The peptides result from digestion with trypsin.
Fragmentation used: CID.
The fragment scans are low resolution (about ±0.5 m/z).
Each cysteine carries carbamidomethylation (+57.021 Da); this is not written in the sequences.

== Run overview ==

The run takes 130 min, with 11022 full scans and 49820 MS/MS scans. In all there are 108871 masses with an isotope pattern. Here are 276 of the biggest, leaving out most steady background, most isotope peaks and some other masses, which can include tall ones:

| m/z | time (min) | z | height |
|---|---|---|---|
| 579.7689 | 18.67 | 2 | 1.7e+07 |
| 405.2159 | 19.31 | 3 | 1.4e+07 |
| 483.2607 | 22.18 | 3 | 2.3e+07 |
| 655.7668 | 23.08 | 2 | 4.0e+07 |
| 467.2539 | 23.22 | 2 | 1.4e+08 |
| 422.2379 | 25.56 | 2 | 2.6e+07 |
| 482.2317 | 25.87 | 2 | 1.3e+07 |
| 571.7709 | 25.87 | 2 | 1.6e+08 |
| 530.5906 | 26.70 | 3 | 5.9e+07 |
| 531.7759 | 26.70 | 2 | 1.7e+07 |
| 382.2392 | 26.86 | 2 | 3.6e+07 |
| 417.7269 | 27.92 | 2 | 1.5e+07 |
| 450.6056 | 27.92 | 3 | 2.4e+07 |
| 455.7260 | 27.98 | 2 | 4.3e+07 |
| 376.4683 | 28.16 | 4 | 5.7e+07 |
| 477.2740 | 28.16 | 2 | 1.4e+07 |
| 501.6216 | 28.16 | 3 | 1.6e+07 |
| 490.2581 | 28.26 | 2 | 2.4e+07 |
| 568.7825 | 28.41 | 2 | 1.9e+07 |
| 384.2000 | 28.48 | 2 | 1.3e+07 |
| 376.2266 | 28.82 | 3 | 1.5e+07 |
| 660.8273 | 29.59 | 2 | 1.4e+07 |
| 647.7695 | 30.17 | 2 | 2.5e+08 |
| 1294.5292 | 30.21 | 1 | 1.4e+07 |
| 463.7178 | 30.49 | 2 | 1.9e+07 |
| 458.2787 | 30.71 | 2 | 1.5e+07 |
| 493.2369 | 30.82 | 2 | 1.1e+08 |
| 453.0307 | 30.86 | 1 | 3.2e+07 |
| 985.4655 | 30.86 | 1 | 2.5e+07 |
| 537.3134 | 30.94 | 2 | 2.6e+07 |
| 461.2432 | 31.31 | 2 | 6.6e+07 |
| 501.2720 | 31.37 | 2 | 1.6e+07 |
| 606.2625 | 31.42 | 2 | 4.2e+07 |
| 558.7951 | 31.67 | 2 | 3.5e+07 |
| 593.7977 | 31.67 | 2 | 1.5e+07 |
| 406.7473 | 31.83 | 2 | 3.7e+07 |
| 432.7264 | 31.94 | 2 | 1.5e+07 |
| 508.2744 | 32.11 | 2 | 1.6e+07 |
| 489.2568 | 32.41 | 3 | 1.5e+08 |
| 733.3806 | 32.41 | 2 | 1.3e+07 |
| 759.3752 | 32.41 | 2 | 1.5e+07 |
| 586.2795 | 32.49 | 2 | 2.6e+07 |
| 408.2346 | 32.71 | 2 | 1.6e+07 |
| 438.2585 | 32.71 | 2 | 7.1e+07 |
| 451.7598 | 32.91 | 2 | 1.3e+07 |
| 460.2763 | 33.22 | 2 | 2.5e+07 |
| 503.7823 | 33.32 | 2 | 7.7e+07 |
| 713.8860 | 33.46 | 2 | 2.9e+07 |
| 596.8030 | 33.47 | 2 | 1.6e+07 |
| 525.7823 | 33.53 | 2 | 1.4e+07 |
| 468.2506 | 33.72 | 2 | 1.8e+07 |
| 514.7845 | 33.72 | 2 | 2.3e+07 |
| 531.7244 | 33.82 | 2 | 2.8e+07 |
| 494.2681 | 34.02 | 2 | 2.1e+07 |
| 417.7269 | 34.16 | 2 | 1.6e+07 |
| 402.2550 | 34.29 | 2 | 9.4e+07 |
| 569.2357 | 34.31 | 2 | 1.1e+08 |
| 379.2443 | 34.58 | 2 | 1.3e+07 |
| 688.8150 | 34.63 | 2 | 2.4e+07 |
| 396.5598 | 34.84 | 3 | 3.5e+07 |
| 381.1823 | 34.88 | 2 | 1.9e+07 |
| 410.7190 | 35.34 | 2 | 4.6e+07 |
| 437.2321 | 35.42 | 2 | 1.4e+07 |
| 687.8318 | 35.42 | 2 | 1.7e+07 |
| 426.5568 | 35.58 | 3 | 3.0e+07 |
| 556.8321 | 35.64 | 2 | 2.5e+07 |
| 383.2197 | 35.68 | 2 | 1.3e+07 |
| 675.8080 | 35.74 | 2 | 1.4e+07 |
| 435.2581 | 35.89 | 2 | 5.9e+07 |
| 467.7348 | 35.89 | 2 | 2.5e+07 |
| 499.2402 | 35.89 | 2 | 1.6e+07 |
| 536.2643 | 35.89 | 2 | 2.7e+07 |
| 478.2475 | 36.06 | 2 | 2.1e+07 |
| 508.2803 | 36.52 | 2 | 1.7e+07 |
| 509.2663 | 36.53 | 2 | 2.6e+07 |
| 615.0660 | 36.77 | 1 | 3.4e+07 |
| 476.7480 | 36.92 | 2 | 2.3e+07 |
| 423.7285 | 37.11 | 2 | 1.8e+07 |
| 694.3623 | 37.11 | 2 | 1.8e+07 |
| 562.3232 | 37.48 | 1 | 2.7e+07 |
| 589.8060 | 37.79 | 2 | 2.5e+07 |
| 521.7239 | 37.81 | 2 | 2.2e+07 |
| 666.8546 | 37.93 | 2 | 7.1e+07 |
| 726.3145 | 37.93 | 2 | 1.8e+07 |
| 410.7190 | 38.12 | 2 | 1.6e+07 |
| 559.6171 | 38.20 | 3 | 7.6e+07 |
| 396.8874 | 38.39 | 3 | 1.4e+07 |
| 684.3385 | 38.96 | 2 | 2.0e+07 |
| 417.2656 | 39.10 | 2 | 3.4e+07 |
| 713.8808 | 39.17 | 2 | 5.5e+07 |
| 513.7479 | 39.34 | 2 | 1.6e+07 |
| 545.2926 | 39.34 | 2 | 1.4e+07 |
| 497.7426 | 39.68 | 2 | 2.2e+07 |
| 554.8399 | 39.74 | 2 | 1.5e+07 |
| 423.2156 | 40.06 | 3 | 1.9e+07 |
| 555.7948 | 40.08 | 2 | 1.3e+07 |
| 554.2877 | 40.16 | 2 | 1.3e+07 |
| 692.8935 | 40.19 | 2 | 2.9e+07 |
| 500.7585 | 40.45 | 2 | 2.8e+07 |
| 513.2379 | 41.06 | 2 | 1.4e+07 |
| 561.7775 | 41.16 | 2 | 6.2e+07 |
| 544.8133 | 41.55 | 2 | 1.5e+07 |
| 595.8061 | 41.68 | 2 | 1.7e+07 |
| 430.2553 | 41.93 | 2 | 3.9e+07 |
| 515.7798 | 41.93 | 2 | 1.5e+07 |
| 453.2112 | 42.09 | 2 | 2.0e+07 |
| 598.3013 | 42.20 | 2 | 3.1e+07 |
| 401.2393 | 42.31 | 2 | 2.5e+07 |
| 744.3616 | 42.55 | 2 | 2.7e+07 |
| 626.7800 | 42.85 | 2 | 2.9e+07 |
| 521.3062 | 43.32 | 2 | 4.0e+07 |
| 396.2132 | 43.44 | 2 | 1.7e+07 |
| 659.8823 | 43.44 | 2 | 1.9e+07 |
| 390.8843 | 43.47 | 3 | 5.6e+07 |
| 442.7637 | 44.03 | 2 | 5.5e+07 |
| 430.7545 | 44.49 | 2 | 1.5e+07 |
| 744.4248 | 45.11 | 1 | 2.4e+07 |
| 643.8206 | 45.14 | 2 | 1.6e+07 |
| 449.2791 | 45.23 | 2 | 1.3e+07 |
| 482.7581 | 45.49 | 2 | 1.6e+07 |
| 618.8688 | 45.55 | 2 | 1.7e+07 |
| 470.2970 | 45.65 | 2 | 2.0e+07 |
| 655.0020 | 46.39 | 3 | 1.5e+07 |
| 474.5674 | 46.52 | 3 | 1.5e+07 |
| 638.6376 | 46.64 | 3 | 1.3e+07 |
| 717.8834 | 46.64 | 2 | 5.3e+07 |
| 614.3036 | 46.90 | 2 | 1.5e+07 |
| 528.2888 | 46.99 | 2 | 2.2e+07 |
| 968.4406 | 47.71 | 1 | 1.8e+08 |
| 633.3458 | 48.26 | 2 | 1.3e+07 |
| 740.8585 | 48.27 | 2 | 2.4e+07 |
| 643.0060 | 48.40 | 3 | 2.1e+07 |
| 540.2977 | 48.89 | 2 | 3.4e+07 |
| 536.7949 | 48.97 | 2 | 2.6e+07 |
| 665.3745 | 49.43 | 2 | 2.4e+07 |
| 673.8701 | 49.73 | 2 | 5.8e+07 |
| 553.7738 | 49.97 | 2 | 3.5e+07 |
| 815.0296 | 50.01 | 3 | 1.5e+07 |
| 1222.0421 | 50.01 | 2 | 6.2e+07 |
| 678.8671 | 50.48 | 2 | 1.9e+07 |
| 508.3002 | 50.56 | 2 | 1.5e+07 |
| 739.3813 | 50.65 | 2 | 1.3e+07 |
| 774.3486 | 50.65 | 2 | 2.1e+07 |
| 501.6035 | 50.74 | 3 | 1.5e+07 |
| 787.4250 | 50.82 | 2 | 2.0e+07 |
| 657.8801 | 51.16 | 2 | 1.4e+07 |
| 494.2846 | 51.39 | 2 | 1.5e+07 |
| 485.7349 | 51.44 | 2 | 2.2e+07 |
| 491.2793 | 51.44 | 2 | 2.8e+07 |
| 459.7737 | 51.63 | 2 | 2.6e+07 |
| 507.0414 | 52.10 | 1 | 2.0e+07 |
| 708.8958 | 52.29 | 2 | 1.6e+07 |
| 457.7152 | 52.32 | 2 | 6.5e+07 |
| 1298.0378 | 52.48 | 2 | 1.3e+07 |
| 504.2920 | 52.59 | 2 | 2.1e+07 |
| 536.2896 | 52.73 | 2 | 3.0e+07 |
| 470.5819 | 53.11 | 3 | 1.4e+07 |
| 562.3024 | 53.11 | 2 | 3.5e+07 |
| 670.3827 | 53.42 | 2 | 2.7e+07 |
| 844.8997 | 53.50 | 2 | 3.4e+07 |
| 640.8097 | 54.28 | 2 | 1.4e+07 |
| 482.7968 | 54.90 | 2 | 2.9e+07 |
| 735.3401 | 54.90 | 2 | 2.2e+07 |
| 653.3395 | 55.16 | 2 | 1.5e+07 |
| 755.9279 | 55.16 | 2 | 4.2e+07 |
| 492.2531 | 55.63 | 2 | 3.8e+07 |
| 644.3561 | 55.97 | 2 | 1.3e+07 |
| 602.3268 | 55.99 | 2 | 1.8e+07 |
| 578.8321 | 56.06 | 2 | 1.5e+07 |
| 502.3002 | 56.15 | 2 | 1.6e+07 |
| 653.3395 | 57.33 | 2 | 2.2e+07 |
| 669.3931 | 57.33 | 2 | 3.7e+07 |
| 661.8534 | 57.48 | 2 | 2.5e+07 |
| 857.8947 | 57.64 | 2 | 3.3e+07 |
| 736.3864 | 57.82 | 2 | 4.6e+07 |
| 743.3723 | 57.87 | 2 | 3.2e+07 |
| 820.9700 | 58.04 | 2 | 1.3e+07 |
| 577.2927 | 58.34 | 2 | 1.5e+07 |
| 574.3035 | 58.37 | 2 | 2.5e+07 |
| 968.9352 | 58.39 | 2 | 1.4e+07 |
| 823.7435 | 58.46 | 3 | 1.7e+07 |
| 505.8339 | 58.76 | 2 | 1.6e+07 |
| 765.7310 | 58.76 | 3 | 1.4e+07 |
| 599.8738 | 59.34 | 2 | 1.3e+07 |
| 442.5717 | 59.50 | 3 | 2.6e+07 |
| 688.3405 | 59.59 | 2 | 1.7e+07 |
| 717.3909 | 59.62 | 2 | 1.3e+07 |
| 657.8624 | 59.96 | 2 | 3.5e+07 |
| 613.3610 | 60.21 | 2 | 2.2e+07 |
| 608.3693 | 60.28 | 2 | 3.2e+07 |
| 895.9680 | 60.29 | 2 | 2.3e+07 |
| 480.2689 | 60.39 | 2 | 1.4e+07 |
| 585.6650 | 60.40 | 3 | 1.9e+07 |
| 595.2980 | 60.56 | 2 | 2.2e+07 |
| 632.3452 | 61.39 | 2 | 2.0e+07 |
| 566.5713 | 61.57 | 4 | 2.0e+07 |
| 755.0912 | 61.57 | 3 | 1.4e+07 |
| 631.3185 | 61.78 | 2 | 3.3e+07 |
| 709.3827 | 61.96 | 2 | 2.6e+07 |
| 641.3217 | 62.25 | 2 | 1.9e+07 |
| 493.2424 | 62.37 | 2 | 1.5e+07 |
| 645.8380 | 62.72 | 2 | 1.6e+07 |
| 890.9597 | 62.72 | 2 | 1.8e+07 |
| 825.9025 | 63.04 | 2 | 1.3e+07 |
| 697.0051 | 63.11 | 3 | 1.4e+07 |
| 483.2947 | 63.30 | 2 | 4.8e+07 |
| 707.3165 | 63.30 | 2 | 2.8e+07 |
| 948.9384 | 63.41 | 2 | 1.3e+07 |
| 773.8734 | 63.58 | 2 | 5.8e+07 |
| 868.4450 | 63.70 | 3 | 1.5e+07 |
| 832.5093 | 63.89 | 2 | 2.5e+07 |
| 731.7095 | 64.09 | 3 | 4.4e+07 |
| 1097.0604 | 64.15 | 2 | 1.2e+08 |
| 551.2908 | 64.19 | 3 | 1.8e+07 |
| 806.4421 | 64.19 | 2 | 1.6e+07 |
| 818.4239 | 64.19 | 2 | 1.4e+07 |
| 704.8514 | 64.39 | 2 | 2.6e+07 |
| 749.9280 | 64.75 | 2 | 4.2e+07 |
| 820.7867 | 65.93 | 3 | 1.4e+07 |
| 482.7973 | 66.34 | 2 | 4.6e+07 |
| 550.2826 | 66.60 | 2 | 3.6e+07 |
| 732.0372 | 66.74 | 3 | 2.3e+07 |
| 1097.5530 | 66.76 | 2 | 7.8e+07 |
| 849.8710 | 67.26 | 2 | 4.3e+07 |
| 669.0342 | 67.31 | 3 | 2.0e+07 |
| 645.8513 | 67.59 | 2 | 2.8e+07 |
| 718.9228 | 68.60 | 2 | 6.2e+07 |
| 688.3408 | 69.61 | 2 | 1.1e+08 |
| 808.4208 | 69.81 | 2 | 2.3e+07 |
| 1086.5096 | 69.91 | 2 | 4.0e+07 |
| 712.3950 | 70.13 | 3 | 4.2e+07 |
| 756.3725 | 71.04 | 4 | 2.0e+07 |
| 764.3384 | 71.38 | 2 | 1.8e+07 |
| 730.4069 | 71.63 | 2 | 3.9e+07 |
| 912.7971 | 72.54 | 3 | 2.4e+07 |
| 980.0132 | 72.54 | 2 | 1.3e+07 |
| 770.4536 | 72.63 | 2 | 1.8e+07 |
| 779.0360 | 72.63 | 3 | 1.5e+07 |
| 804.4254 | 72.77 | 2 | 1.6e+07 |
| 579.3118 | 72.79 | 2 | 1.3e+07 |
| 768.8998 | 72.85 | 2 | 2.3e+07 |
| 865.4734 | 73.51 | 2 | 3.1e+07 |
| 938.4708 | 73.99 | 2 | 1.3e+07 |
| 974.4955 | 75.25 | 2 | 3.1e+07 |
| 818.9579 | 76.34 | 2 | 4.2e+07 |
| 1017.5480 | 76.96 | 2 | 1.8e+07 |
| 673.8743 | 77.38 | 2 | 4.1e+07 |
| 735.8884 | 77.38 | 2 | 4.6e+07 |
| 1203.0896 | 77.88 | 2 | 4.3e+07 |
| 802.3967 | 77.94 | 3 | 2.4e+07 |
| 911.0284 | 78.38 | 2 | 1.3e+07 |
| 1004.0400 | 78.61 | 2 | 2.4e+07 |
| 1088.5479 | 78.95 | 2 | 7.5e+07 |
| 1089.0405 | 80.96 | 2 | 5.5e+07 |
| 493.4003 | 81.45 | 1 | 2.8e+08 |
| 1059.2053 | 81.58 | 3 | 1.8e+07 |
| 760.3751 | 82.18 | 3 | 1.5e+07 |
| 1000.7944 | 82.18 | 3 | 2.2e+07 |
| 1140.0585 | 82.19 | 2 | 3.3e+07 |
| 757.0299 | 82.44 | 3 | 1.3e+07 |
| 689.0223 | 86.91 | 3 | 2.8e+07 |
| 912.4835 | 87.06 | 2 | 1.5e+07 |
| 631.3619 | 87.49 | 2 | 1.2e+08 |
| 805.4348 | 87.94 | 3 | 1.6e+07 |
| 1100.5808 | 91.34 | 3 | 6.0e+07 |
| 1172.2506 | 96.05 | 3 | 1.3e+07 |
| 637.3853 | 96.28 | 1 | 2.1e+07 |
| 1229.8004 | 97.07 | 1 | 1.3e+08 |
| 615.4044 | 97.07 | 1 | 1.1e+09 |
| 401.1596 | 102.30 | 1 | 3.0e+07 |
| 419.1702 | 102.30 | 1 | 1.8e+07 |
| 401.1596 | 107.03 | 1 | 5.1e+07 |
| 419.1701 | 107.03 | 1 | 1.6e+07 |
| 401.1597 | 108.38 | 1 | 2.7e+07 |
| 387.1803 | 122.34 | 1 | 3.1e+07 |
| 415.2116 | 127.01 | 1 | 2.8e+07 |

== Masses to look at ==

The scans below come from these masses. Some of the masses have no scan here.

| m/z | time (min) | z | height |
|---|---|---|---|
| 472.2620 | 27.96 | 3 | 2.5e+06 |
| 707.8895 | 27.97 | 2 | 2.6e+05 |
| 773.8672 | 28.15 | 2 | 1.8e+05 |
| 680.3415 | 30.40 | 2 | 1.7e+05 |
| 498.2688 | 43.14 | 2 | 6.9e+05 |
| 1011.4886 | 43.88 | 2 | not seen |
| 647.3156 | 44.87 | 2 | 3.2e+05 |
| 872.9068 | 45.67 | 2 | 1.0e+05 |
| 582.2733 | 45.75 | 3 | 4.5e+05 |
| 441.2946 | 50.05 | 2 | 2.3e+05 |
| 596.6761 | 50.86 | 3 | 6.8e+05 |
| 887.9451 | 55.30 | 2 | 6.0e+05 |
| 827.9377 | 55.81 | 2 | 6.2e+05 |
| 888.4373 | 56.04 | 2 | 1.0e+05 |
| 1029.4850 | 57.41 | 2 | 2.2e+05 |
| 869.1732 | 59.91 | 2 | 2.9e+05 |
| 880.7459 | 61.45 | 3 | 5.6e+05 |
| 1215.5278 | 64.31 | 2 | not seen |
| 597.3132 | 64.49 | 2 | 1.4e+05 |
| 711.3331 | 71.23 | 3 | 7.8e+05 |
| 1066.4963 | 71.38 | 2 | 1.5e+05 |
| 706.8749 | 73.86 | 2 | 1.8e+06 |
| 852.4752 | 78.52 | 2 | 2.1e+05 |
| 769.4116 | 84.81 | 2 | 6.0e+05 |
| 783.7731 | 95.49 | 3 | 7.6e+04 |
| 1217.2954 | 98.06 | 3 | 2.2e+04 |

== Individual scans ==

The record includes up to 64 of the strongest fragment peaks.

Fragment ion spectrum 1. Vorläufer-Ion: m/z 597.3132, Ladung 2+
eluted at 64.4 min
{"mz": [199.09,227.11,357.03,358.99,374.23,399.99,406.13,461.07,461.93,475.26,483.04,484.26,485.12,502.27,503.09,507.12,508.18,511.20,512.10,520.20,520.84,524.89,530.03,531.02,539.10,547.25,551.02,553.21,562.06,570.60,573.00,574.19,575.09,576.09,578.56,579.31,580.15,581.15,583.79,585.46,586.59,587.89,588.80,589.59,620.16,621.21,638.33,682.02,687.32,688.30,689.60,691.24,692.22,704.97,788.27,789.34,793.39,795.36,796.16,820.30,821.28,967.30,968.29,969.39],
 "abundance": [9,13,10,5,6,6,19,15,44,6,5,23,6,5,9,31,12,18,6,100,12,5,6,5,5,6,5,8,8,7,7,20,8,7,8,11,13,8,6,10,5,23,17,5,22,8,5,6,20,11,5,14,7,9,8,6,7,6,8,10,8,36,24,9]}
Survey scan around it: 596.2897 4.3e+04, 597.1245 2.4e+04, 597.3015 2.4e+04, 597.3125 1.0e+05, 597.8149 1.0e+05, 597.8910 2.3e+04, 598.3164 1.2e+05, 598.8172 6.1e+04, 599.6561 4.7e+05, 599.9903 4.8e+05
First choice: LLFEALTYSH
Probability correct: 99%
Explained peaks: 967.30 y(8)+, 507.12 y(4)+, 968.29 y(8)+ iso1, 484.26 y(8)++, 620.16 y(5)+, 687.32 b(6)+, 574.19 b(5)+, 406.13 y(3)+, 691.24 y(6)+, 227.11 b(2)+, 508.18 y(4)+ iso1, 688.30 b(6)+ iso1, 820.30 y(7)+, 199.09 a(2)+, 503.09 b(4)+, 575.09 b(5)+ iso1, 621.21 y(5)+ iso1, 788.27 b(7)+, 692.22 y(6)+ iso1, 374.23 b(3)+

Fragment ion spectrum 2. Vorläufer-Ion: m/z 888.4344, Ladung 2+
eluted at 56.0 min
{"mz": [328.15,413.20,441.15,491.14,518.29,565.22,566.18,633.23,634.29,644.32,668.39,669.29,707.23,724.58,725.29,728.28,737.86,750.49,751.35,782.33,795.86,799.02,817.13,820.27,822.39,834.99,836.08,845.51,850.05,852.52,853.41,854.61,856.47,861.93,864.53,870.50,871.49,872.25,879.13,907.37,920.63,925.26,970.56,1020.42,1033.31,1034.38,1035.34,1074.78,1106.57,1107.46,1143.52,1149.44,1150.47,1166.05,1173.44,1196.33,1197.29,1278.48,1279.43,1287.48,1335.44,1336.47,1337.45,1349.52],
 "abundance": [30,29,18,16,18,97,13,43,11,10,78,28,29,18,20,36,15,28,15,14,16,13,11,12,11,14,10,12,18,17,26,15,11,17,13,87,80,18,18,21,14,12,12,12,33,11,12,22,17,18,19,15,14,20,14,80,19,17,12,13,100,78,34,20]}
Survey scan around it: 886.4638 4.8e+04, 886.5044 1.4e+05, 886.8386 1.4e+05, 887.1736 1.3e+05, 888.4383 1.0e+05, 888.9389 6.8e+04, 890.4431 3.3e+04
First choice: LVDIPMSNCIN(deam)SGINK
Probability correct: 90%
Close rivals: LVDIPMSNCINSGIN(deam)K, probability 5%
Too few site-determining ions to place the modification firmly.
Explained peaks (first sequence): 1335.44 y(12)+, 870.50 b(8)+, 1336.47 y(12)+ iso1, 668.39 y(12)++, 633.23 y(6)+, 728.28 a(7)+ or y(7)-H2O+, 328.15 b(3)+, 413.20 a(4)+ or y(4)-H2O+, 669.29 b(6)+, 853.41 b(8)-NH3+, 1143.52 b(10)+, 518.29 y(5)+, 441.15 b(4)+, 1107.46 y(10)+, 782.33 y(14)++, 1020.42 y(9)+, 634.29 y(6)+ iso1

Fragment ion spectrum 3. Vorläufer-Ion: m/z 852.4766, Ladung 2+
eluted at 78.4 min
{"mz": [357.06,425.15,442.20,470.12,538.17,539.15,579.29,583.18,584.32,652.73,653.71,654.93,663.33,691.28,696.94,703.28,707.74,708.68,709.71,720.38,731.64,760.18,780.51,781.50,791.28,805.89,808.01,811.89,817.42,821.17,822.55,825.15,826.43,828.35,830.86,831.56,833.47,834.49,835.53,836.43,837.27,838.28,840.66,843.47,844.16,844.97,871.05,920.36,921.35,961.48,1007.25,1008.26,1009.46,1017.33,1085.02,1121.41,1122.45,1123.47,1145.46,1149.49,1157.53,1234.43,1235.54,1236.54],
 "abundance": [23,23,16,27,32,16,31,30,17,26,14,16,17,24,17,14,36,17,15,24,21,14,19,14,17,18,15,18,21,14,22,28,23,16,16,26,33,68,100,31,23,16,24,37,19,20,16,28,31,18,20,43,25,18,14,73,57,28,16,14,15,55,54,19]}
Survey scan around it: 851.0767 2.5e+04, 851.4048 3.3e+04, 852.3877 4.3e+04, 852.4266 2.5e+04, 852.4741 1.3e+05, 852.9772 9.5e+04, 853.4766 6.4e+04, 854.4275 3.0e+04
First choice: LENIINSSPVVLFMK
Probability correct: 99%
Explained peaks: 1121.41 y(10)+, 1122.45 y(10)+ iso1, 1234.43 y(11)+, 1235.54 y(11)+ iso1, 843.47 precursor-H2O++, 833.47 y(7)+, 538.17 y(4)+, 583.18 b(5)+, 920.36 y(8)+, 470.12 b(4)+, 357.06 b(3)+, 425.15 y(3)+, 442.20 a(4)+, 1149.49 b(11)-NH3+

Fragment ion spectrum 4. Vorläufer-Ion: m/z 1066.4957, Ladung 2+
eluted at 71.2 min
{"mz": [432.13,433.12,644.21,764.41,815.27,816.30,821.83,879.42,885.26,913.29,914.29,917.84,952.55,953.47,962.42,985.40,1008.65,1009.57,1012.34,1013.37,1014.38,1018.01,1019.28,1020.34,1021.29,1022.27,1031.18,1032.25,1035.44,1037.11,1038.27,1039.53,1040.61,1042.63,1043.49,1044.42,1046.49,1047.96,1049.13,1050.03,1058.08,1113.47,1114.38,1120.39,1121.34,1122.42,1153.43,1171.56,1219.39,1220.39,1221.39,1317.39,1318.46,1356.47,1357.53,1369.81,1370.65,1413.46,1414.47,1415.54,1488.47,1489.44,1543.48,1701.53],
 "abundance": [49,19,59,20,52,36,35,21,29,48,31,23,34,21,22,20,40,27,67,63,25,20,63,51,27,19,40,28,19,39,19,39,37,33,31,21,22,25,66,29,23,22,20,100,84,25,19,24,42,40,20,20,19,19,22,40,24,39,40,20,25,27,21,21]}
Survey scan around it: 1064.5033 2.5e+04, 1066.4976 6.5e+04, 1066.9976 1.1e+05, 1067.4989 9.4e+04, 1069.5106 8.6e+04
First choice: DIFDVEGHVTGFGNPDWAR
Probability correct: 99%
Explained peaks: 1120.39 y(10)+, 1121.34 y(10)+ iso1, 1012.34 b(9)+, 1019.28 y(9)+, 644.21 y(5)+, 815.27 y(7)+, 1020.34 y(9)+ iso1, 432.13 y(3)+, 913.29 b(8)+, 1219.39 y(11)+, 1220.39 y(11)+ iso1, 1414.47 y(13)+ iso1, 1413.46 y(13)+, 821.83 y(15)++, 952.55 y(17)++, 914.29 b(8)+ iso1, 885.26 a(8)+, 1489.44 b(14)+ iso1, 1488.47 b(14)+, 1113.47 b(10)+, 962.42 y(8)+, 1114.38 b(10)+ iso1, 1317.39 b(12)+, 1356.47 y(12)+ or b(13)-H2O+, 1318.46 b(12)+ iso1, 433.12 y(3)+ iso1

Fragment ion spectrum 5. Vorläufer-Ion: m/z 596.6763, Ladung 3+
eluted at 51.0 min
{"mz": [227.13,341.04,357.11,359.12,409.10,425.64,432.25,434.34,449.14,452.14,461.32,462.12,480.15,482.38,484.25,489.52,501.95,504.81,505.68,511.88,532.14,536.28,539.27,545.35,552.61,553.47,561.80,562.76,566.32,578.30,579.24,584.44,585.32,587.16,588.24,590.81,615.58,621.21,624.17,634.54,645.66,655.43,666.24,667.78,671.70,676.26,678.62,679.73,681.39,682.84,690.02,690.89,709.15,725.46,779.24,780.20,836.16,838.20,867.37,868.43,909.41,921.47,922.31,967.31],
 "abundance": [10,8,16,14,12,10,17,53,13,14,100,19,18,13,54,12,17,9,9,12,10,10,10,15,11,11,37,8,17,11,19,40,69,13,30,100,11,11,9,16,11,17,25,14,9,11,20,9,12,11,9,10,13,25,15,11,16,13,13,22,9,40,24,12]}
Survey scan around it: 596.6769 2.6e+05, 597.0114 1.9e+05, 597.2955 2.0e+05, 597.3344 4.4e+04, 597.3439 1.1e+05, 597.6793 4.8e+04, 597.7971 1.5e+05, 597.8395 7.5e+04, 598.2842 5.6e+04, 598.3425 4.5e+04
First choice: RVGLIGLGTPSASVAAYR
Probability correct: 99%
Explained peaks: 590.81 precursor-H2O+++, 461.32 y(9)++, 434.34 b(9)++, 921.47 y(9)+, 561.80 b(12)++, 666.24 y(6)+, 922.31 y(9)+ iso1, 579.24 y(5)+, 480.15 y(4)+, 867.37 b(9)+, 511.88 y(10)++, 409.10 y(3)+, 578.30 b(6)-H2O+, 539.27 b(5)+

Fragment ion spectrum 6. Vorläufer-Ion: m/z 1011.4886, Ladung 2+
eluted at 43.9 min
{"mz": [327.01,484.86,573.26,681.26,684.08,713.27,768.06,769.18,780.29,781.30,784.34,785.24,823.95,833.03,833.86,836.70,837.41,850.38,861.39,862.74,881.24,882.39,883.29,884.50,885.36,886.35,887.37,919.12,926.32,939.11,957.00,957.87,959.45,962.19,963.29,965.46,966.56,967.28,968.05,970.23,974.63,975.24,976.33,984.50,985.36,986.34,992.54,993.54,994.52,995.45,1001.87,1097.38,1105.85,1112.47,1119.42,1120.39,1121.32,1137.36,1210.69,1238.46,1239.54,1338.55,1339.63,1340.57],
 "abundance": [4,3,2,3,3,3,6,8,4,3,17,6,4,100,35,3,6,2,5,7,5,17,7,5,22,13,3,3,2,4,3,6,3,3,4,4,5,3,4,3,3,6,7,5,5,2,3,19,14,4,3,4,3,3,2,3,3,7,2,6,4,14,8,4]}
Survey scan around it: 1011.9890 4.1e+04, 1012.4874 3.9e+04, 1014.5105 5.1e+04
First choice: EEVPNDPEQVTPNPESIK
Probability correct: 99%
Explained peaks: 833.03 y(15)++, 885.36 y(8)+, 784.34 y(7)+, 882.39 y(16)++ or a(8)+, 1338.55 y(12)+, 886.35 y(8)+ iso1, 1339.63 y(12)+ iso1, 1137.36 b(10)+, 1238.46 b(11)+, 785.24 y(7)+ iso1, 984.50 y(9)+, 1239.54 b(11)+ iso1, 1112.47 y(10)+, 1120.39 b(10)-NH3+, 573.26 y(5)+, 1119.42 b(10)-H2O+

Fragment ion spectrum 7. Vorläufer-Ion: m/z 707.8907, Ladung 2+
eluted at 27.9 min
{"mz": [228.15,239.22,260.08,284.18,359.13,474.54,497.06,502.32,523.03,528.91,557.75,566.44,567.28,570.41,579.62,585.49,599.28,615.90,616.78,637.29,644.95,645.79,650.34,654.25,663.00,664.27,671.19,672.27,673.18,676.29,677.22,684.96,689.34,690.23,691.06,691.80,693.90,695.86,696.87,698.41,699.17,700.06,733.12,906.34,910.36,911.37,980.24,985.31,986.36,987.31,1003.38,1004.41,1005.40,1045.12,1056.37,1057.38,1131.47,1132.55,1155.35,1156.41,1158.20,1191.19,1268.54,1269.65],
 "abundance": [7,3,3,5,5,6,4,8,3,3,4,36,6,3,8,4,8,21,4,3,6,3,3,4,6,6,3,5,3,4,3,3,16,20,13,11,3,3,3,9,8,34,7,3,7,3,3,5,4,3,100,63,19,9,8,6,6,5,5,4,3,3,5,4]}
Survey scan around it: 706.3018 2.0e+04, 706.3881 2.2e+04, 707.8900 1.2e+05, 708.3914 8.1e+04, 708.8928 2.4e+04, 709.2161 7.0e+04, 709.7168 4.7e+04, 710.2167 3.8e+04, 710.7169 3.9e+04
First choice: AIVKPGCSQDVLK
Probability correct: 99%
Explained peaks: 1003.38 y(9)+, 1004.41 y(9)+ iso1, 566.44 b(6)+ or y(10)++, 615.90 y(11)++, 689.34 y(6)+, 502.32 y(9)++, 1056.37 b(10)+, 1131.47 y(10)+, 1057.38 b(10)+ iso1, 1268.54 b(12)+, 284.18 b(3)+, 359.13 y(3)+, 1132.55 y(10)+ iso1, 1269.65 b(12)+ iso1, 260.08 y(2)+, 906.34 y(8)+

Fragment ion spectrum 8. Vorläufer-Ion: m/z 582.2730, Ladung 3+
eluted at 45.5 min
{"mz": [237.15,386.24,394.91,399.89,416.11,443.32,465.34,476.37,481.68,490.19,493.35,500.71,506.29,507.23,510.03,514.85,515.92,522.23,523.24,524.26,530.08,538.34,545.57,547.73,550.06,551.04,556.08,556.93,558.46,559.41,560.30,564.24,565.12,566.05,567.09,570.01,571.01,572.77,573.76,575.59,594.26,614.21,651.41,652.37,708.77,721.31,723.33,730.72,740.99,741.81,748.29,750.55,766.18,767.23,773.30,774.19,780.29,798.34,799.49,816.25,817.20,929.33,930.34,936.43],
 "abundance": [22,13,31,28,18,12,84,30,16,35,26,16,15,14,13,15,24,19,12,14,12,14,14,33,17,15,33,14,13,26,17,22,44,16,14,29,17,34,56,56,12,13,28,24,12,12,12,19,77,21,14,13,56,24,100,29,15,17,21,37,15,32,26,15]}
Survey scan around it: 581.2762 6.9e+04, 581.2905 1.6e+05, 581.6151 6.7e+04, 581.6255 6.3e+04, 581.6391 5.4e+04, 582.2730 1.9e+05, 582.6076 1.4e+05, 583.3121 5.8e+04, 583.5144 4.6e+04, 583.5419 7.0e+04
First choice: TYVHESVYDEFVEK
Probability correct: 99%
Explained peaks: 465.34 y(7)++, 740.99 y(12)++, 766.18 y(6)+, 816.25 b(7)+, 490.19 b(8)++, 547.73 b(9)++, 929.33 y(7)+, 651.41 y(5)+, 767.23 y(6)+ iso1, 522.23 y(4)+, 514.85 y(8)++, 817.20 b(7)+ iso1, 748.29 y(6)-H2O+, 558.46 y(9)++

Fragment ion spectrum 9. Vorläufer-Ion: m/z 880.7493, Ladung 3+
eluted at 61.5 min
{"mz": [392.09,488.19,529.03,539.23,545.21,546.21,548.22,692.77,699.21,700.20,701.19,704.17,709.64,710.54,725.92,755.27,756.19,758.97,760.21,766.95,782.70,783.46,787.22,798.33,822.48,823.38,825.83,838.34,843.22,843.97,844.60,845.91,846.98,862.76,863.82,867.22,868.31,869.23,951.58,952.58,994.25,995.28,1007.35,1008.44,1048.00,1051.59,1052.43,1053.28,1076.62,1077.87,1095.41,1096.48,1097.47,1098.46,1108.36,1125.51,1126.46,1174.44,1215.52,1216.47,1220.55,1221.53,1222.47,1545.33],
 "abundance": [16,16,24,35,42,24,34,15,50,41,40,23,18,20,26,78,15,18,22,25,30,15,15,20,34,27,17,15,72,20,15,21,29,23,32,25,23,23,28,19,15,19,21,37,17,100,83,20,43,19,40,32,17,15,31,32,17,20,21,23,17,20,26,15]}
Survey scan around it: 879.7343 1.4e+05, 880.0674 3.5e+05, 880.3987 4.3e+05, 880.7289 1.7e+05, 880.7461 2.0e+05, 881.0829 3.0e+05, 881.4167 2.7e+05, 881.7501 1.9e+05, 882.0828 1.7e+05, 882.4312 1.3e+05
First choice: LPDNVSLEEGAMCEPLSVGLHGCR
Probability correct: 55%
Close rivals: LPDNVSLEEGAMCEPLSVGVHACR, probability 45%
The fragments do not clearly separate these candidates.
Explained peaks (first sequence): 1051.59 y(19)++, 843.22 y(23)+++, 699.21 y(6)+, 1095.41 y(10)+, 1008.44 y(18)++, 539.23 b(5)+, 822.48 y(15)++, 548.22 y(10)++, 1096.48 y(10)+ iso1, 1125.51 b(11)+, 951.58 y(17)++, 529.03 y(4)+, 1215.52 y(22)++, 798.33 y(7)+, 1126.46 b(11)+ iso1, 392.09 y(3)+, 692.77 y(12)++

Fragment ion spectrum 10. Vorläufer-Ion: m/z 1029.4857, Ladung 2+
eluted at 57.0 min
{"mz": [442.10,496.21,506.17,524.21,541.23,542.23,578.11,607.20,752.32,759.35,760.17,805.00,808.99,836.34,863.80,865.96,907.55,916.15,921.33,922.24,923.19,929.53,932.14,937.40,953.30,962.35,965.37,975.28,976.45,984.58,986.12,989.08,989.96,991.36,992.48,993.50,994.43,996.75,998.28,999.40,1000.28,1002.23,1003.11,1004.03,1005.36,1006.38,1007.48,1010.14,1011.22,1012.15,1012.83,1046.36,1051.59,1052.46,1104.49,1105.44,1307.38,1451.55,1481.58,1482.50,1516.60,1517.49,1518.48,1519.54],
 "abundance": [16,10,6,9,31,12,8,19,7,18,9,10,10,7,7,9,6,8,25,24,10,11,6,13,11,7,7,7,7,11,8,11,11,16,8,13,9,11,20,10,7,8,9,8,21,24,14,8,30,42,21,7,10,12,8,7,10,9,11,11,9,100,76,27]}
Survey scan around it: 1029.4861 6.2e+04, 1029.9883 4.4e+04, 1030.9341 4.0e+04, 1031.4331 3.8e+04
First choice: VDLNVPLDDN(deam)QNITDDTR
Probability correct: 70%
Close rivals: VDLNVPLDDNQN(deam)ITDDTR, probability 10%
Too few site-determining ions to place the modification firmly.
Explained peaks (first sequence): 1517.49 y(13)+, 1518.48 y(13)+ iso1, 541.23 b(5)+, 607.20 y(5)+, 759.35 y(13)++, 442.10 b(4)+, 542.23 b(5)+ iso1, 808.99 y(14)++, 1307.38 y(11)+, 1451.55 b(13)+, 524.21 b(5)-NH3+, 865.96 y(15)++, 962.35 y(8)+, 506.17 y(4)+

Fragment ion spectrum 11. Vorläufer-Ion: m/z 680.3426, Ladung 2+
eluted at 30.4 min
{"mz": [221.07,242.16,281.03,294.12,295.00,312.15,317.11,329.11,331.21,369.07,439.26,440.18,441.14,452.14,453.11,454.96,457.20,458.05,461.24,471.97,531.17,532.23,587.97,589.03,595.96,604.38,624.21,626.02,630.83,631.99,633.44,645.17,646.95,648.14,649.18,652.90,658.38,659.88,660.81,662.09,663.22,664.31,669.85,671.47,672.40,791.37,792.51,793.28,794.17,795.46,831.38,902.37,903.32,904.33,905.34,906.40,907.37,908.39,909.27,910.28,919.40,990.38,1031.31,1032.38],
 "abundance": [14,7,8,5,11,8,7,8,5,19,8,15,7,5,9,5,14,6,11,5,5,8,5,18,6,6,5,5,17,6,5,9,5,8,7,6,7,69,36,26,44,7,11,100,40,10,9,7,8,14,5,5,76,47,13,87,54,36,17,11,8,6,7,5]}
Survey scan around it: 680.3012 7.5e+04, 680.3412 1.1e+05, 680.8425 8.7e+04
First choice: IANAAQQMANATR
Probability correct: 99%
Explained peaks: 671.47 precursor-H2O++, 663.22 y(6)+, 461.24 y(4)+, 791.37 y(7)+, 329.11 y(3)-H2O+, 532.23 y(5)+, 281.03 b(3)-H2O+, 919.40 y(8)+, 664.31 y(6)+ iso1, 990.38 y(9)+, 902.37 y(8)-NH3+

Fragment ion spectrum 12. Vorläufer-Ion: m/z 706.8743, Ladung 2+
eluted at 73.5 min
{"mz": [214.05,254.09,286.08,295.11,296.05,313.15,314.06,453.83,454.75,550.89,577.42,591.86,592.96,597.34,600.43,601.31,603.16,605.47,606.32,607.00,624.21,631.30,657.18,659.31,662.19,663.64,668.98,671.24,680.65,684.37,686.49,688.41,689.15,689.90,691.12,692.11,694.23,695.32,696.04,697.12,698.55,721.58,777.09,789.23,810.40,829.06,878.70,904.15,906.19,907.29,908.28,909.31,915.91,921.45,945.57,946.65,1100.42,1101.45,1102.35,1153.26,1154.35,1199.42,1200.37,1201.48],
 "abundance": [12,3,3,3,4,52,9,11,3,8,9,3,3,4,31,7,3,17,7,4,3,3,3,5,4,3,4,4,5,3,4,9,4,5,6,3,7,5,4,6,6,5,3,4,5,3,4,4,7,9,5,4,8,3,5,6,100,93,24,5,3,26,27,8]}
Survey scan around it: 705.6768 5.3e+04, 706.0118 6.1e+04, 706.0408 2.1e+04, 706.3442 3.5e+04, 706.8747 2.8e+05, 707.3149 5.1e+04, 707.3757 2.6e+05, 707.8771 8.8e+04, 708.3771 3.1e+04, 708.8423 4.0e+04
First choice: NVVPDVWEVLDK
Probability correct: 90%
Explained peaks: 1100.42 y(9)+, 313.15 b(3)+, 600.43 y(10)++, 1199.42 y(10)+, 214.05 b(2)+, 810.40 b(7)+, 789.23 y(6)+, 296.05 b(3)-NH3+, 603.16 y(5)+, 295.11 b(3)-H2O+, 921.45 b(8)-H2O+, 624.21 b(6)+

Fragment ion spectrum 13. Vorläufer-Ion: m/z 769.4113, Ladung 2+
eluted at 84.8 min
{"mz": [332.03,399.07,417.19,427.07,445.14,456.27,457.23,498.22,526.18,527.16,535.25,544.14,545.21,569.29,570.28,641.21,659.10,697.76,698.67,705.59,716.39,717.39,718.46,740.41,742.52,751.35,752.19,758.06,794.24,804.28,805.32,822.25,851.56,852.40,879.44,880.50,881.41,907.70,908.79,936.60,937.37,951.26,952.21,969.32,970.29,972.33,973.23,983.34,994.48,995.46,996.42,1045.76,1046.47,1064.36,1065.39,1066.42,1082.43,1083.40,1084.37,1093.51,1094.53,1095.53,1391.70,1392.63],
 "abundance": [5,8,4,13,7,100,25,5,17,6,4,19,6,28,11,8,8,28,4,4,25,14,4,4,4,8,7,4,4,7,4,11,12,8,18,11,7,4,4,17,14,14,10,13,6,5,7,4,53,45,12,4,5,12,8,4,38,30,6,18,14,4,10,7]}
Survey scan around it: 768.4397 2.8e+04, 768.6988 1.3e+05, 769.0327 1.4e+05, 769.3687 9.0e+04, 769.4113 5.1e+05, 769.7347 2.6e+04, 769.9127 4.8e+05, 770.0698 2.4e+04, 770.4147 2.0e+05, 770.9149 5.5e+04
First choice: ESDLVDYFIPLVK
Probability correct: 99%
Explained peaks: 456.27 y(4)+, 994.48 y(8)+, 1082.43 b(9)+, 1083.40 b(9)+ iso1, 569.29 y(5)+, 457.23 y(4)+ iso1, 716.39 y(6)+, 544.14 b(5)+, 879.44 y(7)+, 1093.51 y(9)+, 526.18 b(5)-H2O+, 717.39 y(6)+ iso1, 1094.53 y(9)+ iso1, 951.26 b(8)-H2O+, 427.07 b(4)-H2O+, 969.32 b(8)+, 1064.36 b(9)-H2O+, 880.50 y(7)+ iso1, 822.25 b(7)+, 570.28 y(5)+ iso1, 952.21 b(8)-H2O+ iso1, 1391.70 b(12)+ or y(12)-NH3+, 659.10 b(6)+, 1065.39 b(9)-H2O+ iso1, 641.21 b(6)-H2O+, 445.14 b(4)+, 804.28 b(7)-H2O+, 545.21 b(5)+ iso1, 970.29 b(8)+ iso1, 332.03 b(3)+, 805.32 b(7)-H2O+ iso1, 417.19 a(4)+, 794.24 a(7)+

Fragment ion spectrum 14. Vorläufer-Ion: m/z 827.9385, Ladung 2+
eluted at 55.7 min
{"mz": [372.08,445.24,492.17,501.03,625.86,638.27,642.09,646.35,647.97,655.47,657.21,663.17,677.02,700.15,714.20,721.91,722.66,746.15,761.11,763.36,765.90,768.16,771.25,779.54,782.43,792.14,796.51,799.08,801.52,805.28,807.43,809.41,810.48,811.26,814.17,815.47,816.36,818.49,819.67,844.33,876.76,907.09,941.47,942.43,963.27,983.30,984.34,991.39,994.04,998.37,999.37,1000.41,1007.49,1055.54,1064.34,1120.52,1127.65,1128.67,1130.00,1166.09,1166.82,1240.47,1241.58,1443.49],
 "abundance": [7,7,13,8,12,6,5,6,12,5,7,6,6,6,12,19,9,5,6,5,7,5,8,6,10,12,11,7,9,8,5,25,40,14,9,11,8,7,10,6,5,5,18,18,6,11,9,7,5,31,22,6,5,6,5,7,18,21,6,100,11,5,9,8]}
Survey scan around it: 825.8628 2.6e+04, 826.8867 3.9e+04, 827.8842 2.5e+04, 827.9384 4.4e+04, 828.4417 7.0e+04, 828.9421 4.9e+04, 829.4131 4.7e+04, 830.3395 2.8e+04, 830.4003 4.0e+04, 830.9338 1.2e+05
First choice: LVN(deam)SLEGPPVFEQPK
Probability correct: 90%
Explained peaks: 998.37 y(9)+, 999.37 y(9)+ iso1, 721.91 y(13)++, 941.47 y(8)+, 1127.65 y(10)+, 647.97 y(5)+, 714.20 b(7)+, 819.67 precursor-NH3++, 771.25 y(14)++, 501.03 y(4)+, 372.08 y(3)+, 657.21 b(6)+, 844.33 y(7)+, 1240.47 y(11)+, 1007.49 b(10)+

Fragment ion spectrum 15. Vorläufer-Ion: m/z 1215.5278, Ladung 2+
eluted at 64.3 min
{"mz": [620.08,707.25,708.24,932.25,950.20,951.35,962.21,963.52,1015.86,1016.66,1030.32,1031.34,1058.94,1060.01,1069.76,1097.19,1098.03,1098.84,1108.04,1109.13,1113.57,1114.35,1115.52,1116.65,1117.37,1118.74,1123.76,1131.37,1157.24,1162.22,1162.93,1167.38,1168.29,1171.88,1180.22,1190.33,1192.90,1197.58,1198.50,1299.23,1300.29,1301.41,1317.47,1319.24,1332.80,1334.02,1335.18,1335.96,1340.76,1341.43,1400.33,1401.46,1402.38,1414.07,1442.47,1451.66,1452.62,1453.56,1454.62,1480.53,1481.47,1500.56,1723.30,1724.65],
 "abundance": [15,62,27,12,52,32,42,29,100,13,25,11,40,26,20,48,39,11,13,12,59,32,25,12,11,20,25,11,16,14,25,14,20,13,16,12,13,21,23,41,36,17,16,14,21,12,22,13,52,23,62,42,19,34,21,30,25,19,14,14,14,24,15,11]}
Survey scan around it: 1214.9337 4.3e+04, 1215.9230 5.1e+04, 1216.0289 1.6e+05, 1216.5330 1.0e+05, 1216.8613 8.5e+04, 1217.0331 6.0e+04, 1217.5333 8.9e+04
First choice: VVDSPCCLVTGEYGWSANMER
Probability correct: 90%
Explained peaks: 1015.86 y(17)++, 1400.33 y(12)+, 707.25 y(6)+, 950.20 y(8)+, 1401.46 y(12)+ iso1, 1299.23 y(11)+, 1058.94 y(18)++, 1300.29 y(11)+ iso1, 951.35 y(8)+ iso1, 708.24 y(6)+ iso1, 1030.32 b(9)+, 1317.47 b(12)+, 620.08 y(5)+, 1481.47 y(13)-H2O+, 1480.53 b(13)+, 932.25 y(8)-H2O+, 1131.37 b(10)+, 1031.34 b(9)+ iso1

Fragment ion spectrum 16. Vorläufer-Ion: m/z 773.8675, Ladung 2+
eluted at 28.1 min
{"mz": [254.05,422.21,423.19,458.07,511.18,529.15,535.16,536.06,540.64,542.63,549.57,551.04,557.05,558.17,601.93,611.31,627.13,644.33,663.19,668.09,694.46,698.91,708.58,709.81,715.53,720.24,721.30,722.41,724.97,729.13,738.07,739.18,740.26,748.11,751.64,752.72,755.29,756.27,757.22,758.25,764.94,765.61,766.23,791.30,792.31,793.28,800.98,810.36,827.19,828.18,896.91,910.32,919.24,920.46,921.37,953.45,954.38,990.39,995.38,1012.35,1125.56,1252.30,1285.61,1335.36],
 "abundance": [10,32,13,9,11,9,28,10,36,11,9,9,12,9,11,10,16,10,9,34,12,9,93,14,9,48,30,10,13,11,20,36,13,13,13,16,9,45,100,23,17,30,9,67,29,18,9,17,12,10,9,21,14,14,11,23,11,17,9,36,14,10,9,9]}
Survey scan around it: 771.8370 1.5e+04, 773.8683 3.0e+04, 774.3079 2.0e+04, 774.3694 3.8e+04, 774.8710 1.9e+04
First choice: VIDNDAQAGQLCSR
Probability correct: 99%
Explained peaks: 791.30 y(7)+, 720.24 y(6)+, 756.27 b(7)+, 1012.35 b(10)+, 668.09 y(12)++, 422.21 y(3)+, 792.31 y(7)+ iso1, 535.16 y(4)+, 764.94 precursor-H2O++, 810.36 b(8)-NH3+, 990.39 y(9)+, 919.24 y(8)+, 1125.56 b(11)+, 423.19 y(3)+ iso1, 827.19 b(8)+, 557.05 b(5)+, 536.06 y(4)+ iso1, 1285.61 b(12)+, 663.19 y(5)+, 529.15 a(5)+, 995.38 b(10)-NH3+

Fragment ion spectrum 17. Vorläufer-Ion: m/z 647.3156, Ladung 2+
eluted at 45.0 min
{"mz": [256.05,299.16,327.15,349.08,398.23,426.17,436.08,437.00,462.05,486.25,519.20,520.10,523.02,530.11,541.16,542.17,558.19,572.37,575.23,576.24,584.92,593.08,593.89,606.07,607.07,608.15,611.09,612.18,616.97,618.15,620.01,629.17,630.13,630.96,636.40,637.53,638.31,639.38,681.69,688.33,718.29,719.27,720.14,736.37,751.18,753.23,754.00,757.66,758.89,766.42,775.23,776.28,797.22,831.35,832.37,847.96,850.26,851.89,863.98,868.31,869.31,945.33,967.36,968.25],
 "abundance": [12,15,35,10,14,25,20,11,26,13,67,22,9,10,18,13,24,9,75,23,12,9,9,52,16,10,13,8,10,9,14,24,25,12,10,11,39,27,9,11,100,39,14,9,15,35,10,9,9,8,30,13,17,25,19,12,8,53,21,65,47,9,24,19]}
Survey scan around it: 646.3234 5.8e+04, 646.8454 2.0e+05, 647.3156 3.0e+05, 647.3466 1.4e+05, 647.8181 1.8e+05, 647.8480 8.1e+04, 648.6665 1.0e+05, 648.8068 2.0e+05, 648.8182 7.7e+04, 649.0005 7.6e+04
First choice: VGVAVDFSPCSR
Probability correct: 99%
Explained peaks: 519.20 y(4)+, 868.31 y(7)+, 606.07 y(5)+, 638.31 precursor-H2O++, 753.23 y(6)+, 327.15 b(4)+, 775.23 b(8)+, 426.17 b(5)+, 967.36 y(8)+, 520.10 y(4)+ iso1, 968.25 y(8)+ iso1, 541.16 b(6)+, 607.07 y(5)+ iso1, 299.16 a(4)+, 398.23 a(5)+, 776.28 b(8)+ iso1, 256.05 b(3)+, 688.33 b(7)+, 850.26 y(7)-H2O+

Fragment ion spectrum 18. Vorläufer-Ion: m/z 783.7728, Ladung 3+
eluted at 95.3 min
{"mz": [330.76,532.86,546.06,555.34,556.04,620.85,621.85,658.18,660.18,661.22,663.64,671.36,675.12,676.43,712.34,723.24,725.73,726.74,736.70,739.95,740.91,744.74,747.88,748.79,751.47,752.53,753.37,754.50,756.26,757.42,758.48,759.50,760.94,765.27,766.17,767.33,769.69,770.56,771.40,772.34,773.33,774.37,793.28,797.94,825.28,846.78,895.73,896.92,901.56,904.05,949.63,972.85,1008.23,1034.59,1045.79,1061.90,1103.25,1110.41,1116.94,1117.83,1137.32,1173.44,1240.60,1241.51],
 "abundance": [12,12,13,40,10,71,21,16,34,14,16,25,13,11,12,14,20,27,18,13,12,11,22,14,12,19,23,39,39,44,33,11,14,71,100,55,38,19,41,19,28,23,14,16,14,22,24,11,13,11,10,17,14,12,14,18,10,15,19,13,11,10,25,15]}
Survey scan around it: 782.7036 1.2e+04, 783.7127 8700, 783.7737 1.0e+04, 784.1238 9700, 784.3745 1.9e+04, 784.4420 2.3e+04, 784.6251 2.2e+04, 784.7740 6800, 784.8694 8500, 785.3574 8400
First choice: HIGMIAGGTGITPMLQIVEAVLK
Probability correct: 90%
Explained peaks: 620.85 y(11)++, 771.40 y(7)+, 555.34 b(12)++, 756.26 y(14)++, 660.18 b(14)-H2O++, 1240.60 y(11)+, 671.36 y(12)++, 753.37 y(7)-H2O+, 846.78 b(17)++, 725.73 b(15)++, 772.34 y(7)+ iso1, 658.18 y(6)+, 1241.51 y(11)+ iso1, 1045.79 b(21)++

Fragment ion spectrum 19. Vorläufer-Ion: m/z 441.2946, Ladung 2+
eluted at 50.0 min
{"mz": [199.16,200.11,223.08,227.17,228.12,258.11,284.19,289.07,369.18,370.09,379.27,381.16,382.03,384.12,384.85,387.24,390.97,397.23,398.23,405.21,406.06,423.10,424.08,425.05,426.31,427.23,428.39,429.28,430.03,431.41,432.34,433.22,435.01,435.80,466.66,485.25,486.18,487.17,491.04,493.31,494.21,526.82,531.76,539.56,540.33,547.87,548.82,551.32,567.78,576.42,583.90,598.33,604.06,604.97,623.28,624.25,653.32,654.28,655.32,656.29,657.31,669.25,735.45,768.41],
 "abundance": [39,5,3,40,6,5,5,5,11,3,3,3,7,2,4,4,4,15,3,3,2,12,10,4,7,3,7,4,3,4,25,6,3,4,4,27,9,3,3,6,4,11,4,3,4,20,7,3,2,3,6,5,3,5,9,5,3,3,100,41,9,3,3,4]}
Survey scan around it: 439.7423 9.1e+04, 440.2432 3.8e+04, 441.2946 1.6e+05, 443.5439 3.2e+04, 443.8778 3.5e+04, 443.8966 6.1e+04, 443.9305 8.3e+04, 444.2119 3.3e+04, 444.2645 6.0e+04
First choice: LLGIGPALK
Probability correct: 95%
Explained peaks: 655.32 y(7)+, 656.29 y(7)+ iso1, 227.17 b(2)+, 199.16 a(2)+, 485.25 y(5)+, 432.34 precursor-H2O++, 397.23 b(4)+, 486.18 y(5)+ iso1, 284.19 b(3)+, 598.33 y(6)+, 768.41 y(8)+, 551.32 b(6)+, 379.27 b(4)-H2O+, 735.45 b(8)+, 398.23 b(4)+ iso1

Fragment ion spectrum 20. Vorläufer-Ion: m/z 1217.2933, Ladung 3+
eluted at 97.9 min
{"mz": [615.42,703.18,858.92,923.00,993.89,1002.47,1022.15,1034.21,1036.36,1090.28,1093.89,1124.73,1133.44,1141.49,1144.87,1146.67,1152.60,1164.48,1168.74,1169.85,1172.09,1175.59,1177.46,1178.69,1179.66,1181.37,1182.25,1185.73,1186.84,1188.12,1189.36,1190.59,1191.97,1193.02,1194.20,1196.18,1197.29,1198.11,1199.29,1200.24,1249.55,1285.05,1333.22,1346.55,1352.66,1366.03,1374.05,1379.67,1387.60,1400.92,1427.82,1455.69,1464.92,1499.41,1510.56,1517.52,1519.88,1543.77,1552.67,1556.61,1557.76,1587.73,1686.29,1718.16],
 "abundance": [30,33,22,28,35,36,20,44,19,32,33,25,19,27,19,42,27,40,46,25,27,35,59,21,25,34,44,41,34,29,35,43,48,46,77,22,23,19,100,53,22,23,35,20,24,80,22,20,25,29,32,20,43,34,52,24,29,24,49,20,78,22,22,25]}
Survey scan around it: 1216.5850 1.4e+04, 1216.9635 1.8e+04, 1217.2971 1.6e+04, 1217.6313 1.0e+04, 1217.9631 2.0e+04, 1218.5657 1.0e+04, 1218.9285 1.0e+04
First choice: IFEFLHGSTMESPIITQANCQQIVTVLLQAMK with an M+2 precursor
Probability correct: 70%
Explained peaks: 1002.47 y(9)+, 703.18 y(6)+, 923.00 y(16)++, 858.92 y(15)++, 1379.67 b(12)+, 1556.61 y(28)++

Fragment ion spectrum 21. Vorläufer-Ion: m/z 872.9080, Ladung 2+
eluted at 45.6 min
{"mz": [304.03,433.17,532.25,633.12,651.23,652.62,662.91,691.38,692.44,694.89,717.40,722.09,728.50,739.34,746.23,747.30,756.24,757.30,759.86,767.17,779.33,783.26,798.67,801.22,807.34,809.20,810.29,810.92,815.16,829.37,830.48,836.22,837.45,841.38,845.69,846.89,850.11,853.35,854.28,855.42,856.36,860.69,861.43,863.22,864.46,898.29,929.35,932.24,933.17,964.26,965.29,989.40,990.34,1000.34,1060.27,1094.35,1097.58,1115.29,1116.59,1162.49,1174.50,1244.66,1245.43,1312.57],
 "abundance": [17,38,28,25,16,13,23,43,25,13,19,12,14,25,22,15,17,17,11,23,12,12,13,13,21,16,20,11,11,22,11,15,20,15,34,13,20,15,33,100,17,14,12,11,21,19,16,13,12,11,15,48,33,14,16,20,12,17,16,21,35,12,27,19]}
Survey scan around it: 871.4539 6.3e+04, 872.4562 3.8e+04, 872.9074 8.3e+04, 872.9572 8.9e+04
First choice: TYVHESVYDEFVEK
Probability correct: 90%
Explained peaks: 691.38 y(11)++, 1094.35 b(9)+, 717.40 b(6)+, 651.23 y(5)+, 929.35 y(7)+, 1244.66 y(10)+

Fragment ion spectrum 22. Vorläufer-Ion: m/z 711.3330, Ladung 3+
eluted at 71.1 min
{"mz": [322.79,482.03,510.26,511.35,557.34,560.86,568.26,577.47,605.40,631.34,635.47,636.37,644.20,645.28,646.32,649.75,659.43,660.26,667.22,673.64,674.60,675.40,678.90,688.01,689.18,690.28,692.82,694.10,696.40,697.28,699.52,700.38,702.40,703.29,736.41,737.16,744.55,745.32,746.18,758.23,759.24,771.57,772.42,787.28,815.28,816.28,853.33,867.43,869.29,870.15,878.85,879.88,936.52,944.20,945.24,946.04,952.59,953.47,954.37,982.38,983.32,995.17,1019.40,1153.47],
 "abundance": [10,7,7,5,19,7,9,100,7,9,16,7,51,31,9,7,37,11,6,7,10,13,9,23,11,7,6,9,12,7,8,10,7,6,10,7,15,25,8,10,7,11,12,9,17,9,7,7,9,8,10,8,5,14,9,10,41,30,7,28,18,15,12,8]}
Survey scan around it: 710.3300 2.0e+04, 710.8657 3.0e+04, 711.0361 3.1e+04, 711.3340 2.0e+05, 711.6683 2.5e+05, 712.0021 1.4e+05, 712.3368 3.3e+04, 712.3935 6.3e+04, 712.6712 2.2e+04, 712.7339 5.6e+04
The same neutral mass as scan 4, in a different charge state and at about the same time. The peaks in common include that scan's y(5)+, y(7)+, y(9)+ and y(17)++.
First choice: DIFDVEGHVTGFGNPDWAR
Probability correct: 99%
Explained peaks: 644.20 y(5)+, 952.59 y(17)++, 659.43 b(12)++, 688.01 b(13)++, 557.34 b(10)++, 815.28 y(7)+, 635.47 y(17)+++, 1019.40 y(9)+, 322.79 y(5)++, 878.85 y(16)++, 758.23 y(6)+, 816.28 y(7)+ iso1, 678.90 y(12)++ or b(13)-H2O++, 510.26 y(9)++, 560.86 y(10)++

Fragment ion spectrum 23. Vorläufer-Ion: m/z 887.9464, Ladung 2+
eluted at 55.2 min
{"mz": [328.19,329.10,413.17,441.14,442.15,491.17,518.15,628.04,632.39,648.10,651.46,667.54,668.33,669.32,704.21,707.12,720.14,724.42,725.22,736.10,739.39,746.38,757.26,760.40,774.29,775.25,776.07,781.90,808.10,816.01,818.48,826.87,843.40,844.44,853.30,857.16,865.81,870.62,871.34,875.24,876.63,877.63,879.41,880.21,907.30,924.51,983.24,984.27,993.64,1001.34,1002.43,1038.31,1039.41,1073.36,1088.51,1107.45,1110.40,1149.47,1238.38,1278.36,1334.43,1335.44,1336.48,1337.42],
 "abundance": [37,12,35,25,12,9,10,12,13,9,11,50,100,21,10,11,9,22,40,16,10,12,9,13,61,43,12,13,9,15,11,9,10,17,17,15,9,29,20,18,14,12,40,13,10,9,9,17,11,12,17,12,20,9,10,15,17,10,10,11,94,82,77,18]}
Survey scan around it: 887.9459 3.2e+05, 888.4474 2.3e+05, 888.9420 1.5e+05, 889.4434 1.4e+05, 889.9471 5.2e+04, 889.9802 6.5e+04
Compared with scan 2, this peptide measures about 0.98 Da lighter. Shared peaks include that scan's b(3)+, b(4)+, y(5)+ and y(14)++.
First choice: LVDIPMSNCINSGINK
Probability correct: 90%
Explained peaks: 1334.43 y(12)+, 1335.44 y(12)+ iso1, 667.54 y(12)++, 328.19 b(3)+, 413.17 y(4)-H2O+ or a(4)+, 441.14 b(4)+, 724.42 y(13)++, 1002.43 y(9)-NH3+ or a(9)+, 853.30 b(8)-NH3+, 632.39 y(6)+, 781.90 y(14)++, 651.46 b(6)-H2O+, 518.15 y(5)+, 1088.51 y(10)-H2O+

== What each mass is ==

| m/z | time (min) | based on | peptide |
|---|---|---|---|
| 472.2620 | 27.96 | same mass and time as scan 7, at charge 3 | AIVKPGCSQDVLK |
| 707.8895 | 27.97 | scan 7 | AIVKPGCSQDVLK |
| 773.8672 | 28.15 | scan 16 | VIDNDAQAGQLCSR |
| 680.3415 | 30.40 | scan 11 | IANAAQQMANATR |
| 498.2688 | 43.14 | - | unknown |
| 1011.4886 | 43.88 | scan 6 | EEVPNDPEQVTPNPESIK |
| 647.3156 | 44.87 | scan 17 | VGVAVDFSPCSR |
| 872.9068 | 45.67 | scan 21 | TYVHESVYDEFVEK |
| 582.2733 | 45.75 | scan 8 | TYVHESVYDEFVEK |
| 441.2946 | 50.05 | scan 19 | LLGIGPALK |
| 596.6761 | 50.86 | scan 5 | RVGLIGLGTPSASVAAYR |
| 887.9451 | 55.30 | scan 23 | LVDIPMSNCINSGINK |
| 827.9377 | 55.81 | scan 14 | LVN(deam)SLEGPPVFEQPK |
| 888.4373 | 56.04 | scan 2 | LVDIPMSNCIN(deam)SGINK (site uncertain) |
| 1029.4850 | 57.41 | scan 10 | VDLNVPLDDN(deam)QNITDDTR (uncertain) |
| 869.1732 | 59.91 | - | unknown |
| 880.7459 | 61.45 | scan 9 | LPDNVSLEEGAMCEPLSVGLHGCR (uncertain) |
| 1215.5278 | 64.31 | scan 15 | VVDSPCCLVTGEYGWSANMER |
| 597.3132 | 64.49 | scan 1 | LLFEALTYSH |
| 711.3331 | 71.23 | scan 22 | DIFDVEGHVTGFGNPDWAR |
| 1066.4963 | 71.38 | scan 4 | DIFDVEGHVTGFGNPDWAR |
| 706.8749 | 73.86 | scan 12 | NVVPDVWEVLDK |
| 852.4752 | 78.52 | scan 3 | LENIINSSPVVLFMK |
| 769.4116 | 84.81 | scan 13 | ESDLVDYFIPLVK |
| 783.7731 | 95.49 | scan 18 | HIGMIAGGTGITPMLQIVEAVLK |
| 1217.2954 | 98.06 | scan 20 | IFEFLHGSTMESPIITQANCQQIVTVLLQAMK with an M+2 precursor (uncertain) |